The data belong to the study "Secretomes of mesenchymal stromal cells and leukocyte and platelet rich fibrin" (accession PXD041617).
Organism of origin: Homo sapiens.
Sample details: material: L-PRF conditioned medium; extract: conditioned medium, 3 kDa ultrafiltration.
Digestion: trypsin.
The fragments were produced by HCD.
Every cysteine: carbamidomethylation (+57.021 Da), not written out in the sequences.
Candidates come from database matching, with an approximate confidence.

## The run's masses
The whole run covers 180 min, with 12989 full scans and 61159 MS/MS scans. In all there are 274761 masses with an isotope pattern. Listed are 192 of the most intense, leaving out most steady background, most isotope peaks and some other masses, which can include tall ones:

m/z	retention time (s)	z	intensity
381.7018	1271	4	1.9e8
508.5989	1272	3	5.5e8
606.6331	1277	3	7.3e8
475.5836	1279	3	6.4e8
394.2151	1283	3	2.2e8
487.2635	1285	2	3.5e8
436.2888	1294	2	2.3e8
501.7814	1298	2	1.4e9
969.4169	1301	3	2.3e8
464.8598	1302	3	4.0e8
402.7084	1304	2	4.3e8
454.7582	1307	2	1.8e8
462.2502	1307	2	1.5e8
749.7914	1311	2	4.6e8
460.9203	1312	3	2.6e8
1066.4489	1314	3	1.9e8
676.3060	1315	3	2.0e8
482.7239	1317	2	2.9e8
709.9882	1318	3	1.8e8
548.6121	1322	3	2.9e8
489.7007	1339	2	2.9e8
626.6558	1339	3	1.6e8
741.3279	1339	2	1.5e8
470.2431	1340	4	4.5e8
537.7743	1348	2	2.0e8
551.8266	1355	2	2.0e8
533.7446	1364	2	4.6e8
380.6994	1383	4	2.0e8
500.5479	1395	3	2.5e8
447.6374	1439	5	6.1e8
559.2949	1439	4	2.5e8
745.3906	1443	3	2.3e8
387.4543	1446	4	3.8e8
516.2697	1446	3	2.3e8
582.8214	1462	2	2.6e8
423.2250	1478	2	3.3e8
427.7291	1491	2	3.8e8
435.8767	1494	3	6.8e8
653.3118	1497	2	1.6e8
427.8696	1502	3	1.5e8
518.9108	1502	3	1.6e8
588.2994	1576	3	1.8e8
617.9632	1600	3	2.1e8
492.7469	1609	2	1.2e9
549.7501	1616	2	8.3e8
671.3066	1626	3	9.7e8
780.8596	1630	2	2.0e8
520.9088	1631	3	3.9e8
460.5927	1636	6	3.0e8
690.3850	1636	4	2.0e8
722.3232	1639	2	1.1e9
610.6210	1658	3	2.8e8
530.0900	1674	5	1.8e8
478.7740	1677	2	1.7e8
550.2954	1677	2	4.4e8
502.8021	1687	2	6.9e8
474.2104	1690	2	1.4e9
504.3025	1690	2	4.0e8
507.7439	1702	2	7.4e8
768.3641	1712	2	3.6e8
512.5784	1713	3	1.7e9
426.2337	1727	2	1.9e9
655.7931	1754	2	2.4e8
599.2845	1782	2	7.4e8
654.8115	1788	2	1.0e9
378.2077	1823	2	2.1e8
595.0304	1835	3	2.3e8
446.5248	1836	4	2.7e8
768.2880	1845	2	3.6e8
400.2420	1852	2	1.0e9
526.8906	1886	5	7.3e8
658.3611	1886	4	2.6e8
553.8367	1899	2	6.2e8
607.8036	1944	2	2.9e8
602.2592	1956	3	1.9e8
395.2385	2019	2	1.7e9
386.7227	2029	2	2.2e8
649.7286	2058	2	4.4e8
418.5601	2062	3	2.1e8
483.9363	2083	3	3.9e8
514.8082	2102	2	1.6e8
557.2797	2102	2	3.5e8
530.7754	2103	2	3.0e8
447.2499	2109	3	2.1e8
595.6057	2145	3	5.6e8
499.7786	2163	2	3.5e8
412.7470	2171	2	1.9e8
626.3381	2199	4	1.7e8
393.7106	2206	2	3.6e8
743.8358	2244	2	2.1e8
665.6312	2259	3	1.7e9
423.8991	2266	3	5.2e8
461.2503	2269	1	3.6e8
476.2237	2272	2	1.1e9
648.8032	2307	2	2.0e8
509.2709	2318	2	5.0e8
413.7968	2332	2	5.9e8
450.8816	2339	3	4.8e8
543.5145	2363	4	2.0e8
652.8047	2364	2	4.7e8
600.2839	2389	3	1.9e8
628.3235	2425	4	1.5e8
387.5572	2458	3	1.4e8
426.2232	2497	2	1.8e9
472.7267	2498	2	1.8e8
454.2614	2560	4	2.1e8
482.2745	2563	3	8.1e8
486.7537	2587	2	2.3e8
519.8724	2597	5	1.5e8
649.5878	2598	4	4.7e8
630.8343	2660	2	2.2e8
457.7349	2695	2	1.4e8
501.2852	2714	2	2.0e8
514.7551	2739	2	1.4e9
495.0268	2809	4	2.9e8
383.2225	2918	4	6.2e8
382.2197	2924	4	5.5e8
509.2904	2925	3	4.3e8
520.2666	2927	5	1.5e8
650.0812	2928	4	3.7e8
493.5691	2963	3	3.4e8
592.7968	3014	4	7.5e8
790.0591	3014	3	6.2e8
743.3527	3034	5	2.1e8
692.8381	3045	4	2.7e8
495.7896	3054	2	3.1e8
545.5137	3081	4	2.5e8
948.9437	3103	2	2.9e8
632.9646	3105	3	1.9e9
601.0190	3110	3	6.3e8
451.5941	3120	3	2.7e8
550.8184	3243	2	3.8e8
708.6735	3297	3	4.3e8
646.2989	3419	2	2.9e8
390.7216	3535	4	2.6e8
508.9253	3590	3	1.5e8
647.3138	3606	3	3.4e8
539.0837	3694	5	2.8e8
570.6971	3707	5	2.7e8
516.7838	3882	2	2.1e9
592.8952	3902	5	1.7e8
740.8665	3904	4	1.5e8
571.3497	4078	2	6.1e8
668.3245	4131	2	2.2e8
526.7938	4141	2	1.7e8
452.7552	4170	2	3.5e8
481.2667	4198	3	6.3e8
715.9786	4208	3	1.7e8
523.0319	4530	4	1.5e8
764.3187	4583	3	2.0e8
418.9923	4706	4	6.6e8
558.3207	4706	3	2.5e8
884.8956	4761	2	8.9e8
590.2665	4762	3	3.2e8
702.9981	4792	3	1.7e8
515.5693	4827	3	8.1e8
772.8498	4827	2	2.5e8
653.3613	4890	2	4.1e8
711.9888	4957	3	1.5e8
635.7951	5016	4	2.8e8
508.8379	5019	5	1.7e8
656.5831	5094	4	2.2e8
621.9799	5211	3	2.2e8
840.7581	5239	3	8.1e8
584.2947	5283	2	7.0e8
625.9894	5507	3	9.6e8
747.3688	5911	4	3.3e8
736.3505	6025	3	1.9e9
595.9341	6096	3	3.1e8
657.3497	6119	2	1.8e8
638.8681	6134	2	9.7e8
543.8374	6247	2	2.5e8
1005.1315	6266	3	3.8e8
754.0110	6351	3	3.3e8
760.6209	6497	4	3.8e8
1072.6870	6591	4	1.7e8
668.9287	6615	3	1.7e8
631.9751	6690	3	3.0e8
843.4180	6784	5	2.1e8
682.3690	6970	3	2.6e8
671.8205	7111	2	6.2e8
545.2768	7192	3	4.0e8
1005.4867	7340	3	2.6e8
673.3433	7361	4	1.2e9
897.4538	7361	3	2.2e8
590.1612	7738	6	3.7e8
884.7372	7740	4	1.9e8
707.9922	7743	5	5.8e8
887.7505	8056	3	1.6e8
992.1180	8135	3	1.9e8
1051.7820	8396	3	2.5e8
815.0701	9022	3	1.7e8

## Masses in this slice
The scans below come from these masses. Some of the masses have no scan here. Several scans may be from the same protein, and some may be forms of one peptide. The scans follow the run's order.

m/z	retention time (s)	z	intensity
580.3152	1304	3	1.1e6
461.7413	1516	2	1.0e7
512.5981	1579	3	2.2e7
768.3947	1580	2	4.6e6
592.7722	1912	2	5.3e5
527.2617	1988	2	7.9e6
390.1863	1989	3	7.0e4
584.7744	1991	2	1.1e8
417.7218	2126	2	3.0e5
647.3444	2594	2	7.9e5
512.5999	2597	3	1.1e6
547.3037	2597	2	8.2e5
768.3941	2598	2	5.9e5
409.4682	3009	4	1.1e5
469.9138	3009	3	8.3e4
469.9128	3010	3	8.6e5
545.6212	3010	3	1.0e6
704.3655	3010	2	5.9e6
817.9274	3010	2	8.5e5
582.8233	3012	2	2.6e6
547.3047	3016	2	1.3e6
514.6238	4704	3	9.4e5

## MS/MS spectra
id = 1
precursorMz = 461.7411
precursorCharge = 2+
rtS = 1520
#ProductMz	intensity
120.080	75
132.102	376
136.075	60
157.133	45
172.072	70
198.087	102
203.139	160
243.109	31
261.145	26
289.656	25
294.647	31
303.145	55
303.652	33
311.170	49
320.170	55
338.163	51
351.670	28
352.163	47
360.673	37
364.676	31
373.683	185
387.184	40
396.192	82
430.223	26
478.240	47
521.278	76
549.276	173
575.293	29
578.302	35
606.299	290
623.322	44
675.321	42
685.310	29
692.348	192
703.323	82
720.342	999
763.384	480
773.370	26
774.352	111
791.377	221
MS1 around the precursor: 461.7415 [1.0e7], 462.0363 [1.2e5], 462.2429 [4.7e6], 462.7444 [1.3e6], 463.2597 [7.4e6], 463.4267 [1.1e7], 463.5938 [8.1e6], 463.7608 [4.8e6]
Matched peaks: 132.102 [y1] | 203.139 [y2] | 320.170 [b2] | 478.240 [b4] | 549.276 [b5] | 606.299 [b6] | 303.652 [b6^2+] | 720.342 [b7] | 360.673 [b7^2+] | 791.377 [b8] | 396.192 [b8^2+] | 303.145 [b2-17] | 294.647 [b6-18^2+] | 351.670 [b7-18^2+] | 352.163 [b7-17^2+] | 773.370 [b8-18] | 774.352 [b8-17] | 387.184 [b8-18^2+] | 521.278 [a5] | 578.302 [a6] | 692.348 [a7] | 763.384 [a8] | 172.072 [internal-GN] | 243.109 [internal-AGN] | 136.075 [Y immonium]
Potential peptides:
#1 YRGTAGNAL (prob. 0.99)
Protein: Fibrinogen beta chain (FGB, P02675)

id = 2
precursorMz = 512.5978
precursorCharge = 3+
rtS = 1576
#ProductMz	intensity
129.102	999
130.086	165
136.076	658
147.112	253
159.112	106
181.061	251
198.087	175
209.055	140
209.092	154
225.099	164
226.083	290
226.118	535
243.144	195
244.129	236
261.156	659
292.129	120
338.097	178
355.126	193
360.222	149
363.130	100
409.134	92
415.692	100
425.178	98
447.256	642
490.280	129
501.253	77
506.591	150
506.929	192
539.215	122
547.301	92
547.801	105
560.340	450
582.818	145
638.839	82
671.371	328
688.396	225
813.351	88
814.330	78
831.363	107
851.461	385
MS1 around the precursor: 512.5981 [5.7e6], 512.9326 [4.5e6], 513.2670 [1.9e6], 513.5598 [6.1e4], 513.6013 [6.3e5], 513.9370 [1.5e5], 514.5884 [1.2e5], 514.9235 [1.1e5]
Matched peaks: 147.112 [y1] | 261.156 [y2] | 360.222 [y3] | 447.256 [y4] | 560.340 [y5] | 688.396 [y6] | 851.461 [y7] | 490.280 [y8^2+] | 547.301 [y9^2+] | 582.818 [y10^2+] | 129.102 [y1-18] | 130.086 [y1-17] | 243.144 [y2-18] | 244.129 [y2-17] | 671.371 [y6-17] | 225.099 [b2-18] | 226.083 [b2-17] | 355.126 [b3-17] | 425.178 [b4-18] | 539.215 [b5-18] | 831.363 [b7-17] | 415.692 [b7-18^2+] | 506.591 [p-18^3+] | 506.929 [p-17^3+] | 292.129 [internal-YQ] | 136.076 [Y immonium] | 547.801 [y9^2+ iso1]
Potential peptides:
#1 QNEANKYQISVNK (prob. 0.99)
Protein: Fibrinogen beta chain (FGB, P02675)

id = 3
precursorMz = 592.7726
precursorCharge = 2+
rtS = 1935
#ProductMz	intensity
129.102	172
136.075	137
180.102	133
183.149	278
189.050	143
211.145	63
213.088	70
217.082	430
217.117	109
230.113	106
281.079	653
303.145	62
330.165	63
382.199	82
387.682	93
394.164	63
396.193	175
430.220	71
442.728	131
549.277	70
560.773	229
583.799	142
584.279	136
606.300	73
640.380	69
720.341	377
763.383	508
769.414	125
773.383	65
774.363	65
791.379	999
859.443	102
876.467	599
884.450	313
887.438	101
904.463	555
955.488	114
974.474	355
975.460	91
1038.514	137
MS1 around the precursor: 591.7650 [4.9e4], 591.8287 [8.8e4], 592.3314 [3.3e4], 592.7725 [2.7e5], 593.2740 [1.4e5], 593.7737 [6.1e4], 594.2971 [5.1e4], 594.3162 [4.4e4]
Against scan 1, this peptide measures about 262.06 Da heavier. Shared peaks include scan 1's b5, b6, b7, b8 and b8^2+. Shifted by that mass: scan 1's y1 to 394.164 (y3 here).
Matched peaks: 281.079 [y2] | 394.164 [y3] | 549.277 [b5] | 606.300 [b6] | 720.341 [b7] | 791.379 [b8] | 396.193 [b8^2+] | 904.463 [b9] | 217.082 [y2-64] | 330.165 [y3-64] | 303.145 [b2-17] | 387.682 [b8-17^2+] | 887.438 [b9-17] | 763.383 [a8] | 876.467 [a9] | 560.773 [p-64^2+] | 230.113 [internal-GTA] | 136.075 [Y immonium]
Potential peptides:
#1 YRGTAGNALM(+15.99)D (prob. 0.99)
Protein: Fibrinogen beta chain (FGB, P02675)

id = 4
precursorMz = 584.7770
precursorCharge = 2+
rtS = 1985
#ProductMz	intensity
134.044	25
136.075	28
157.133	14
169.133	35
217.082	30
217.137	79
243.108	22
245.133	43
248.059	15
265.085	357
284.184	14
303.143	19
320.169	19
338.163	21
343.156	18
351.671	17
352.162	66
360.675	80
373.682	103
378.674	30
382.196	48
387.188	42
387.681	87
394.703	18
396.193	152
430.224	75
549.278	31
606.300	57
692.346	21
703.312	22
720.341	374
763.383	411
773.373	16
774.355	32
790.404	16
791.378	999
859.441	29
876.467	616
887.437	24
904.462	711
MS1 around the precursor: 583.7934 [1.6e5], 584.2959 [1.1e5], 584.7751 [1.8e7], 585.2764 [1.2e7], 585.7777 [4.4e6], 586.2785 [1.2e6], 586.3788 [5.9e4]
Compared with scan 3, the neutral mass is about 15.99 Da lighter. Shared peaks include scan 3's b5, b6, b7, b8, b8^2+ and b9. Moved by the same mass: scan 3's y2 to 265.085.
Matched peaks: 134.044 [y1] | 265.085 [y2] | 320.169 [b2] | 549.278 [b5] | 606.300 [b6] | 720.341 [b7] | 360.675 [b7^2+] | 791.378 [b8] | 396.193 [b8^2+] | 904.462 [b9] | 303.143 [b2-17] | 703.312 [b7-17] | 351.671 [b7-18^2+] | 352.162 [b7-17^2+] | 773.373 [b8-18] | 774.355 [b8-17] | 387.188 [b8-18^2+] | 387.681 [b8-17^2+] | 887.437 [b9-17] | 692.346 [a7] | 763.383 [a8] | 876.467 [a9] | 217.137 [internal-LM-28] | 243.108 [internal-AGN] | 245.133 [internal-LM] | 136.075 [Y immonium]
Potential peptides:
#1 YRGTAGNALMD (prob. 0.99)
Protein: Fibrinogen beta chain (FGB, P02675)

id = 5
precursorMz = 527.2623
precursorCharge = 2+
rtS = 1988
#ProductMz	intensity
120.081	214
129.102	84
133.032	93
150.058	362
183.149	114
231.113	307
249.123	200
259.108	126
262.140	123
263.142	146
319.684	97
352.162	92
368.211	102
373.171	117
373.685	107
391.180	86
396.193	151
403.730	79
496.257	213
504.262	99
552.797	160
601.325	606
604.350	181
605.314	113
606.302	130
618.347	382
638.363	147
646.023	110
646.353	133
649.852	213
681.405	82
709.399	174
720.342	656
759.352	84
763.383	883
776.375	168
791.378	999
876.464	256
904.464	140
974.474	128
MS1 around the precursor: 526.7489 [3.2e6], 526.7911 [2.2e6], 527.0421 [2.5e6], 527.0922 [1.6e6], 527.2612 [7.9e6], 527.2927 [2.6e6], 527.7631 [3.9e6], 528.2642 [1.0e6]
Relative to scan 4, this peptide measures about 115.03 Da lighter. Shared peaks include that scan's b6, b7, b8, b8^2+ and b9. Moved by the same mass: that scan's y2 to 150.058 (y1 here).
Matched peaks: 150.058 [y1] | 263.142 [y2] | 606.302 [b6] | 720.342 [b7] | 791.378 [b8] | 396.193 [b8^2+] | 904.464 [b9] | 352.162 [b7-17^2+] | 763.383 [a8] | 876.464 [a9]
Potential peptides:
#1 YRGTAGNALM (prob. 0.75)
Protein: Fibrinogen beta chain (FGB, P02675), if the peptide is right

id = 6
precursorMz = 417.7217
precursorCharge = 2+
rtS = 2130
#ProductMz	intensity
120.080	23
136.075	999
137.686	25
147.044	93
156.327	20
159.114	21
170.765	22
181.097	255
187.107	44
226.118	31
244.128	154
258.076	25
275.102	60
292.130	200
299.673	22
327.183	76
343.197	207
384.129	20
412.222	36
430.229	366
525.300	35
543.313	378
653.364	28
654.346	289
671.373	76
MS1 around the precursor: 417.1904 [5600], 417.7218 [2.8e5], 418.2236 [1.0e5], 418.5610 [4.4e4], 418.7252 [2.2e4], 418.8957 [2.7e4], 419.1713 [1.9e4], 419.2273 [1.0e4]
Matched peaks: 244.128 [y2] | 343.197 [y3] | 430.229 [y4] | 543.313 [y5] | 671.373 [y6] | 292.130 [b2] | 226.118 [y2-18] | 412.222 [y4-18] | 525.300 [y5-18] | 653.364 [y6-18] | 654.346 [y6-17] | 327.183 [y6-18^2+] | 275.102 [b2-17] | 159.114 [internal-SV-28] | 187.107 [internal-SV] | 136.075 [Y immonium]
Potential peptides:
#1 YQISVN(-17.03)K (prob. 0.75)
Protein: Fibrinogen beta chain (FGB, P02675), if the peptide is right

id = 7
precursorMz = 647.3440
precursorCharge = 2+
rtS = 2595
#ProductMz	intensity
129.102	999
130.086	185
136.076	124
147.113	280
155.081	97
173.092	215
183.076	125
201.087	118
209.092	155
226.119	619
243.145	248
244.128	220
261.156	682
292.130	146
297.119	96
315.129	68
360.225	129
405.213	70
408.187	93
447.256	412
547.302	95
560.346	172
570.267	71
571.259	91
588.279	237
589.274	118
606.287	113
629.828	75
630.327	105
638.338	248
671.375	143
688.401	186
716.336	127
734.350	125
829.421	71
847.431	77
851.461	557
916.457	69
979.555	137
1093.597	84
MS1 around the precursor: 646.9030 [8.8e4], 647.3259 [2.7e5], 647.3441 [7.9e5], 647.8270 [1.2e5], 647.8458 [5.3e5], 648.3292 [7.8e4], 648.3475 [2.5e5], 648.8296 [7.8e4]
Against scan 2, this peptide measures about 242.10 Da lighter. Shared peaks include that scan's y1, y2, y3, y4, y5, y6, y7 and y9^2+.
Matched peaks: 147.113 [y1] | 261.156 [y2] | 360.225 [y3] | 447.256 [y4] | 560.346 [y5] | 688.401 [y6] | 851.461 [y7] | 979.555 [y8] | 1093.597 [y9] | 547.302 [y9^2+] | 201.087 [b2] | 315.129 [b3] | 606.287 [b5] | 734.350 [b6] | 847.431 [b7] | 129.102 [y1-18] | 130.086 [y1-17] | 243.145 [y2-18] | 244.128 [y2-17] | 671.375 [y6-17] | 183.076 [b2-18] | 297.119 [b3-18] | 588.279 [b5-18] | 716.336 [b6-18] | 829.421 [b7-18] | 916.457 [b8-18] | 173.092 [a2] | 638.338 [p-18^2+] | 292.130 [internal-YQ] | 405.213 [internal-YQI] | 136.076 [Y immonium]
Potential peptides:
#1 EANKYQISVNK (prob. 0.99)
Protein: Fibrinogen beta chain (FGB, P02675)

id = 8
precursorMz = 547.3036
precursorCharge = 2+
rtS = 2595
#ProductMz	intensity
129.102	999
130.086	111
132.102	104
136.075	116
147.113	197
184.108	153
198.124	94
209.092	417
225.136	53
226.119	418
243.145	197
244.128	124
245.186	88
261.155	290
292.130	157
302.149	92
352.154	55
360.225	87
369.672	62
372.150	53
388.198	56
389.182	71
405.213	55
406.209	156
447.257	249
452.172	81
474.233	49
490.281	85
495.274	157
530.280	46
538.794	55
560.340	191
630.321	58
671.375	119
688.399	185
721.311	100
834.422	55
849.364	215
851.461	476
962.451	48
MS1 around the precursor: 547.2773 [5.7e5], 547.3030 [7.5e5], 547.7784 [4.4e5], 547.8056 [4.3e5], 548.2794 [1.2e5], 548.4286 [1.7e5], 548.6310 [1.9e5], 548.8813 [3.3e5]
Against scan 7, this peptide measures about 200.08 Da lighter. Recurring here: that scan's y1, y2, y3, y4, y5, y6 and y7. Shifted by that mass: that scan's b5 to 406.209 (b3 here).
Matched peaks: 147.113 [y1] | 261.155 [y2] | 360.225 [y3] | 447.257 [y4] | 560.340 [y5] | 688.399 [y6] | 851.461 [y7] | 490.281 [y8^2+] | 243.145 [b2] | 406.209 [b3] | 129.102 [y1-18] | 130.086 [y1-17] | 244.128 [y2-17] | 671.375 [y6-17] | 225.136 [b2-18] | 226.119 [b2-17] | 388.198 [b3-18] | 389.182 [b3-17] | 630.321 [b5-17] | 538.794 [p-17^2+] | 292.130 [internal-YQ] | 405.213 [internal-YQI] | 136.075 [Y immonium]
Potential peptides:
#1 NKYQISVNK (prob. 0.99)
Protein: Fibrinogen beta chain (FGB, P02675)

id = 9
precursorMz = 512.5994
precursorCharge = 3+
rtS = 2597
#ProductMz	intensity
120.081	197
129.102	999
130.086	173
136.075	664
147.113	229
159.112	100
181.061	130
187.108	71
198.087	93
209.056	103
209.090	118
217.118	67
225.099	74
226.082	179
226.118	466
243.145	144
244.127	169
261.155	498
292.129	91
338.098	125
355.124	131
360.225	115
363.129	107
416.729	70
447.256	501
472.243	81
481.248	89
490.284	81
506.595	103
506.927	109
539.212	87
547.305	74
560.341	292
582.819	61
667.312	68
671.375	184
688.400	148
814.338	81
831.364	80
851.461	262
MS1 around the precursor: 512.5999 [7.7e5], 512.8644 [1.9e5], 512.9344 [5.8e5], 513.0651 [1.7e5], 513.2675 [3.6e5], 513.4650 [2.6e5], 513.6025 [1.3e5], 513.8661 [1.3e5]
Same precursor as scan 2, but 17 min later. Recurring here: that scan's y3, y4, y5, y6, y7, y8^2+, y9^2+ and y10^2+.
Matched peaks: 147.113 [y1] | 261.155 [y2] | 360.225 [y3] | 447.256 [y4] | 560.341 [y5] | 688.400 [y6] | 851.461 [y7] | 490.284 [y8^2+] | 547.305 [y9^2+] | 582.819 [y10^2+] | 129.102 [y1-18] | 130.086 [y1-17] | 243.145 [y2-18] | 244.127 [y2-17] | 671.375 [y6-17] | 225.099 [b2-18] | 226.082 [b2-17] | 355.124 [b3-17] | 667.312 [b6-18] | 831.364 [b7-17] | 506.595 [p-18^3+] | 506.927 [p-17^3+] | 159.112 [internal-SV-28] | 187.108 [internal-SV] | 292.129 [internal-YQ] | 136.075 [Y immonium]
Potential peptides:
#1 QNEANKYQISVNK (prob. 0.99)
Protein: Fibrinogen beta chain (FGB, P02675)

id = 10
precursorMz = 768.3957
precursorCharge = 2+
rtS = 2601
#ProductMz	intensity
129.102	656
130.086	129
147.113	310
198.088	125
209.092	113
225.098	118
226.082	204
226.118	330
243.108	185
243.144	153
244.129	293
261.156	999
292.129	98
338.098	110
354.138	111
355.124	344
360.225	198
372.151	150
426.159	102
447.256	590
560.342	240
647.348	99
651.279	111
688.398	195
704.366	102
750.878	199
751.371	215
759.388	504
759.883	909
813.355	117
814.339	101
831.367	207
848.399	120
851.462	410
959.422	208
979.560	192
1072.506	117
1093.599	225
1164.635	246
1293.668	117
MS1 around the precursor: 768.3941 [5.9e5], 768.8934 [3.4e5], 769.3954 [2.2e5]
Same neutral mass as scan 9, at another charge and at about the same time. Shared peaks include that scan's y1, y2, y3, y4, y5, y6 and y7.
Matched peaks: 147.113 [y1] | 261.156 [y2] | 360.225 [y3] | 447.256 [y4] | 560.342 [y5] | 688.398 [y6] | 851.462 [y7] | 979.560 [y8] | 1093.599 [y9] | 1164.635 [y10] | 1293.668 [y11] | 647.348 [y11^2+] | 704.366 [y12^2+] | 243.108 [b2] | 372.151 [b3] | 848.399 [b7] | 129.102 [y1-18] | 130.086 [y1-17] | 243.144 [y2-18] | 244.129 [y2-17] | 225.098 [b2-18] | 226.082 [b2-17] | 354.138 [b3-18] | 355.124 [b3-17] | 426.159 [b4-17] | 831.367 [b7-17] | 959.422 [b8-17] | 1072.506 [b9-17] | 759.388 [p-18^2+] | 759.883 [p-17^2+] | 292.129 [internal-YQ]
Potential peptides:
#1 QNEANKYQISVNK (prob. 0.99)
Protein: Fibrinogen beta chain (FGB, P02675)

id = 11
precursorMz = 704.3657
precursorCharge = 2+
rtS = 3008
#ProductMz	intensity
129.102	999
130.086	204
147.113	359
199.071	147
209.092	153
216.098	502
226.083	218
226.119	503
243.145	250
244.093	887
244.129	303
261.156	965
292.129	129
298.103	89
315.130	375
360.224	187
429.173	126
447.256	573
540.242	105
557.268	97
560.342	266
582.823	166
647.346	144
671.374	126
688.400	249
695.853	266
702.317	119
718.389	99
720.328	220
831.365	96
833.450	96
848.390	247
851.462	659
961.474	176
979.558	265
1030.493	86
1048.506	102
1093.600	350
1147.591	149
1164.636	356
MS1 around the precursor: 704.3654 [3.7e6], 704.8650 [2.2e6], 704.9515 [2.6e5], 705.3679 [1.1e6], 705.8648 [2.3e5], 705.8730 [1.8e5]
Relative to scan 7, the neutral mass is about 114.04 Da heavier. The peaks in common include scan 7's y2, y3, y4, y5, y6, y7, y8 and y9. Shifted by that mass: scan 7's b2 to 315.130 (b3 here), b3 to 429.173 (b4 here), b5 to 720.328 (b6 here), b6 to 848.390 (b7 here), b7 to 961.474 (b8 here).
Matched peaks: 147.113 [y1] | 261.156 [y2] | 360.224 [y3] | 447.256 [y4] | 560.342 [y5] | 688.400 [y6] | 851.462 [y7] | 979.558 [y8] | 1093.600 [y9] | 1164.636 [y10] | 582.823 [y10^2+] | 647.346 [y11^2+] | 244.093 [b2] | 315.130 [b3] | 429.173 [b4] | 557.268 [b5] | 720.328 [b6] | 848.390 [b7] | 961.474 [b8] | 1048.506 [b9] | 129.102 [y1-18] | 130.086 [y1-17] | 243.145 [y2-18] | 244.129 [y2-17] | 671.374 [y6-17] | 833.450 [y7-18] | 226.083 [b2-18] | 298.103 [b3-17] | 540.242 [b5-17] | 702.317 [b6-18] | 831.365 [b7-17] | 1030.493 [b9-18] | 216.098 [a2] | 695.853 [p-17^2+] | 292.129 [internal-YQ]
Potential peptides:
#1 NEANKYQISVNK (prob. 0.99)
Protein: Fibrinogen beta chain (FGB, P02675)

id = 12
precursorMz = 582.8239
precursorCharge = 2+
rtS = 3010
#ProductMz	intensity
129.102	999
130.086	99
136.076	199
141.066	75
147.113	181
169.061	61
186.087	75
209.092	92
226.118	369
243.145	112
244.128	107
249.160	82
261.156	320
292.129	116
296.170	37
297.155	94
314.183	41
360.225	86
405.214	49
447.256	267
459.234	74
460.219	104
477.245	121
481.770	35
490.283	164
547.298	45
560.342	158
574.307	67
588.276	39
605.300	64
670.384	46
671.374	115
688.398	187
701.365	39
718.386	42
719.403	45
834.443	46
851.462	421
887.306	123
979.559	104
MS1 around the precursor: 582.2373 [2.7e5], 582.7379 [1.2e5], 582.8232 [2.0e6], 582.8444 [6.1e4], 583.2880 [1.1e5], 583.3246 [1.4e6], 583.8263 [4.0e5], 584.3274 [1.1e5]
Relative to scan 8, this peptide measures about 71.04 Da heavier. Recurring here: that scan's y1, y2, y3, y4, y5, y6, y7 and y8^2+. Moved by the same mass: scan 8's b2 to 314.183 (b3 here), b3 to 477.245 (b4 here).
Matched peaks: 147.113 [y1] | 261.156 [y2] | 360.225 [y3] | 447.256 [y4] | 560.342 [y5] | 688.398 [y6] | 851.462 [y7] | 979.559 [y8] | 490.283 [y8^2+] | 547.298 [y9^2+] | 186.087 [b2] | 314.183 [b3] | 477.245 [b4] | 605.300 [b5] | 718.386 [b6] | 129.102 [y1-18] | 130.086 [y1-17] | 243.145 [y2-18] | 244.128 [y2-17] | 670.384 [y6-18] | 671.374 [y6-17] | 834.443 [y7-17] | 481.770 [y8-17^2+] | 169.061 [b2-17] | 296.170 [b3-18] | 297.155 [b3-17] | 459.234 [b4-18] | 460.219 [b4-17] | 588.276 [b5-17] | 701.365 [b6-17] | 574.307 [p-17^2+] | 292.129 [internal-YQ] | 405.214 [internal-YQI] | 136.076 [Y immonium]
Potential peptides:
#1 ANKYQISVNK (prob. 0.99)
Protein: Fibrinogen beta chain (FGB, P02675)

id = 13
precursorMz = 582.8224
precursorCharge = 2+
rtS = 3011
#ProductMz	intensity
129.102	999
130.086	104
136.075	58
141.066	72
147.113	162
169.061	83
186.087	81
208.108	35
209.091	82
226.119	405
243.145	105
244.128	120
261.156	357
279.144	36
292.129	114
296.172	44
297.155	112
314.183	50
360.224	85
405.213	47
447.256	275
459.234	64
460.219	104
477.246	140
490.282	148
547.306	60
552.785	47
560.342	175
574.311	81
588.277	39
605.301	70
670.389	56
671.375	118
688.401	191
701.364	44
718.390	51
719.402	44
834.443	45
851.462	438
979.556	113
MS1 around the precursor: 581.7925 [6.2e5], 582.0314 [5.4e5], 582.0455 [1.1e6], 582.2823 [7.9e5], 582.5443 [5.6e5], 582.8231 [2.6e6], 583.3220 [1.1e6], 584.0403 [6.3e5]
The same precursor as scan 12 and at about the same time. The peaks in common include that scan's y3, y4, y5, y6, y7, y8, y8^2+ and y9^2+.
Matched peaks: 147.113 [y1] | 261.156 [y2] | 360.224 [y3] | 447.256 [y4] | 560.342 [y5] | 688.401 [y6] | 851.462 [y7] | 979.556 [y8] | 490.282 [y8^2+] | 547.306 [y9^2+] | 186.087 [b2] | 314.183 [b3] | 477.246 [b4] | 605.301 [b5] | 718.390 [b6] | 129.102 [y1-18] | 130.086 [y1-17] | 243.145 [y2-18] | 244.128 [y2-17] | 670.389 [y6-18] | 671.375 [y6-17] | 834.443 [y7-17] | 169.061 [b2-17] | 296.172 [b3-18] | 297.155 [b3-17] | 459.234 [b4-18] | 460.219 [b4-17] | 588.277 [b5-17] | 701.364 [b6-17] | 574.311 [p-17^2+] | 292.129 [internal-YQ] | 405.213 [internal-YQI] | 136.075 [Y immonium]
Potential peptides:
#1 ANKYQISVNK (prob. 0.99)
Protein: Fibrinogen beta chain (FGB, P02675)

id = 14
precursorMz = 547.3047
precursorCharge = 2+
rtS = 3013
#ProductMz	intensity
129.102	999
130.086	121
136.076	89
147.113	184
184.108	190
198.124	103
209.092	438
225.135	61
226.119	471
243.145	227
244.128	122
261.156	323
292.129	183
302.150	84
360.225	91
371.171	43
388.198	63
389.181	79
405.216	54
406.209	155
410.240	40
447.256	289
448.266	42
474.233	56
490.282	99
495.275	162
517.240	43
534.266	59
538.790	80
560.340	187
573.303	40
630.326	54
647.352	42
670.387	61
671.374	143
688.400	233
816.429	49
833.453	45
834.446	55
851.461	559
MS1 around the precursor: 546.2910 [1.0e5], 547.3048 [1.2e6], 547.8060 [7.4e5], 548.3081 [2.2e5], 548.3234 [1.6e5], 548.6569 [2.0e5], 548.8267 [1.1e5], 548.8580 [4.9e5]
Same precursor as scan 8, but 7 min later. Shared peaks include scan 8's y1, y2, y3, y4, y5, y6, y7 and y8^2+.
Matched peaks: 147.113 [y1] | 261.156 [y2] | 360.225 [y3] | 447.256 [y4] | 560.340 [y5] | 688.400 [y6] | 851.461 [y7] | 490.282 [y8^2+] | 243.145 [b2] | 406.209 [b3] | 534.266 [b4] | 647.352 [b5] | 833.453 [b7] | 129.102 [y1-18] | 130.086 [y1-17] | 244.128 [y2-17] | 670.387 [y6-18] | 671.374 [y6-17] | 225.135 [b2-18] | 226.119 [b2-17] | 388.198 [b3-18] | 389.181 [b3-17] | 517.240 [b4-17] | 630.326 [b5-17] | 816.429 [b7-17] | 538.790 [p-17^2+] | 292.129 [internal-YQ] | 405.216 [internal-YQI] | 136.076 [Y immonium]
Potential peptides:
#1 NKYQISVNK (prob. 0.99)
Protein: Fibrinogen beta chain (FGB, P02675)

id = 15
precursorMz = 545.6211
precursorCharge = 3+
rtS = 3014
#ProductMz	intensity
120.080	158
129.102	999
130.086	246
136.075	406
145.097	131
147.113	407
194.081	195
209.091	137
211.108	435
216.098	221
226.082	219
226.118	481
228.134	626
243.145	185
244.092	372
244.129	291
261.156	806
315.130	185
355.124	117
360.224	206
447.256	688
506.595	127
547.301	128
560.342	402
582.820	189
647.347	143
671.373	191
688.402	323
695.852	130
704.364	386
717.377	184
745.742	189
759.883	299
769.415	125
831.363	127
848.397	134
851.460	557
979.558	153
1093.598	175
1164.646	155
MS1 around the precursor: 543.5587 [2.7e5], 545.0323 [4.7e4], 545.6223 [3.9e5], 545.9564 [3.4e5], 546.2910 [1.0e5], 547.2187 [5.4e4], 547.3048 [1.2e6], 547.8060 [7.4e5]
Relative to scan 10, this peptide measures about 99.06 Da heavier. Recurring here: scan 10's y5, y6, y7, y8, y9, y10, y11^2+ and y12^2+.
Matched peaks: 147.113 [y1] | 261.156 [y2] | 360.224 [y3] | 447.256 [y4] | 560.342 [y5] | 688.402 [y6] | 851.460 [y7] | 979.558 [y8] | 1093.598 [y9] | 547.301 [y9^2+] | 1164.646 [y10] | 582.820 [y10^2+] | 647.347 [y11^2+] | 704.364 [y12^2+] | 228.134 [b2] | 129.102 [y1-18] | 130.086 [y1-17] | 243.145 [y2-18] | 244.129 [y2-17] | 671.373 [y6-17] | 695.852 [y12-17^2+] | 759.883 [y13-17^2+] | 211.108 [b2-17] | 216.098 [internal-NE-28] | 226.082 [internal-NE-18] | 244.092 [internal-NE] | 315.130 [internal-NEA] | 136.075 [Y immonium]
Potential peptides:
#1 VQNEANKYQISVNK (prob. 0.99)
Protein: Fibrinogen beta chain (FGB, P02675)

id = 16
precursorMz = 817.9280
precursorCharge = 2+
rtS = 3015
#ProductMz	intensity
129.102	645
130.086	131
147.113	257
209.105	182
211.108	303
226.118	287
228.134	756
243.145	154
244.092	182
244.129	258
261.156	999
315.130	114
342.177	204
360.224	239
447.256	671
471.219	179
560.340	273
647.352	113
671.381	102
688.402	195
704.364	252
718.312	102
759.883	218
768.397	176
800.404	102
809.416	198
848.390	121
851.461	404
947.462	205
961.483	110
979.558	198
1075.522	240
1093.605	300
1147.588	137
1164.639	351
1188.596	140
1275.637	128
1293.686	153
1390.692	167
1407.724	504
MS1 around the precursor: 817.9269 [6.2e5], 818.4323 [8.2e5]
The same neutral mass as scan 15, at another charge and at about the same time. The peaks in common include that scan's y5, y6, y7, y8, y9, y10, y11^2+ and y12^2+.
Matched peaks: 147.113 [y1] | 261.156 [y2] | 360.224 [y3] | 447.256 [y4] | 560.340 [y5] | 688.402 [y6] | 851.461 [y7] | 979.558 [y8] | 1093.605 [y9] | 1164.639 [y10] | 1293.686 [y11] | 647.352 [y11^2+] | 1407.724 [y12] | 704.364 [y12^2+] | 768.397 [y13^2+] | 228.134 [b2] | 342.177 [b3] | 471.219 [b4] | 947.462 [b8] | 1075.522 [b9] | 1188.596 [b10] | 1275.637 [b11] | 129.102 [y1-18] | 130.086 [y1-17] | 243.145 [y2-18] | 244.129 [y2-17] | 671.381 [y6-17] | 1390.692 [y12-17] | 759.883 [y13-17^2+] | 211.108 [b2-17] | 809.416 [p-17^2+] | 244.092 [internal-NE] | 315.130 [internal-NEA]
Potential peptides:
#1 VQNEANKYQISVNK (prob. 0.99)
Protein: Fibrinogen beta chain (FGB, P02675)

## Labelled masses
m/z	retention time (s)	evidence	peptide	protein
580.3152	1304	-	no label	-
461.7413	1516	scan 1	YRGTAGNAL	FGB
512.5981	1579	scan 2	QNEANKYQISVNK	FGB
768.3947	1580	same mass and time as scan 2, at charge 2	QNEANKYQISVNK	FGB
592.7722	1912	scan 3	YRGTAGNALM(+15.99)D	FGB
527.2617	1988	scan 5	YRGTAGNALM (uncertain)	FGB, if the peptide is right
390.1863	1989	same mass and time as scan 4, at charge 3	YRGTAGNALMD	FGB
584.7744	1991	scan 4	YRGTAGNALMD	FGB
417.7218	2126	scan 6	YQISVN(-17.03)K (uncertain)	FGB, if the peptide is right
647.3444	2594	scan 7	EANKYQISVNK	FGB
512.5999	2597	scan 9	QNEANKYQISVNK	FGB
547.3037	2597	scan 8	NKYQISVNK	FGB
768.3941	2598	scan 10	QNEANKYQISVNK	FGB
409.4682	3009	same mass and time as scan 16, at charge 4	VQNEANKYQISVNK	FGB
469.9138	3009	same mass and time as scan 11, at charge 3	NEANKYQISVNK	FGB
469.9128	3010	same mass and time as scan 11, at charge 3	NEANKYQISVNK	FGB
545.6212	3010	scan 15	VQNEANKYQISVNK	FGB
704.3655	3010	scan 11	NEANKYQISVNK	FGB
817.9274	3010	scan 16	VQNEANKYQISVNK	FGB
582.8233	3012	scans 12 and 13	ANKYQISVNK	FGB
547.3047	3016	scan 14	NKYQISVNK	FGB
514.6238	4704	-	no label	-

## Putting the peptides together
- Scans 1, 2, 3, 4, 7, 8, 9, 10, 11, 12, 13, 14, 15 and 16: 8 peptides of Fibrinogen beta chain (FGB, P02675). These scans cover residues 361-385 of its 491 residues. Scans 5 and 6 may belong here too.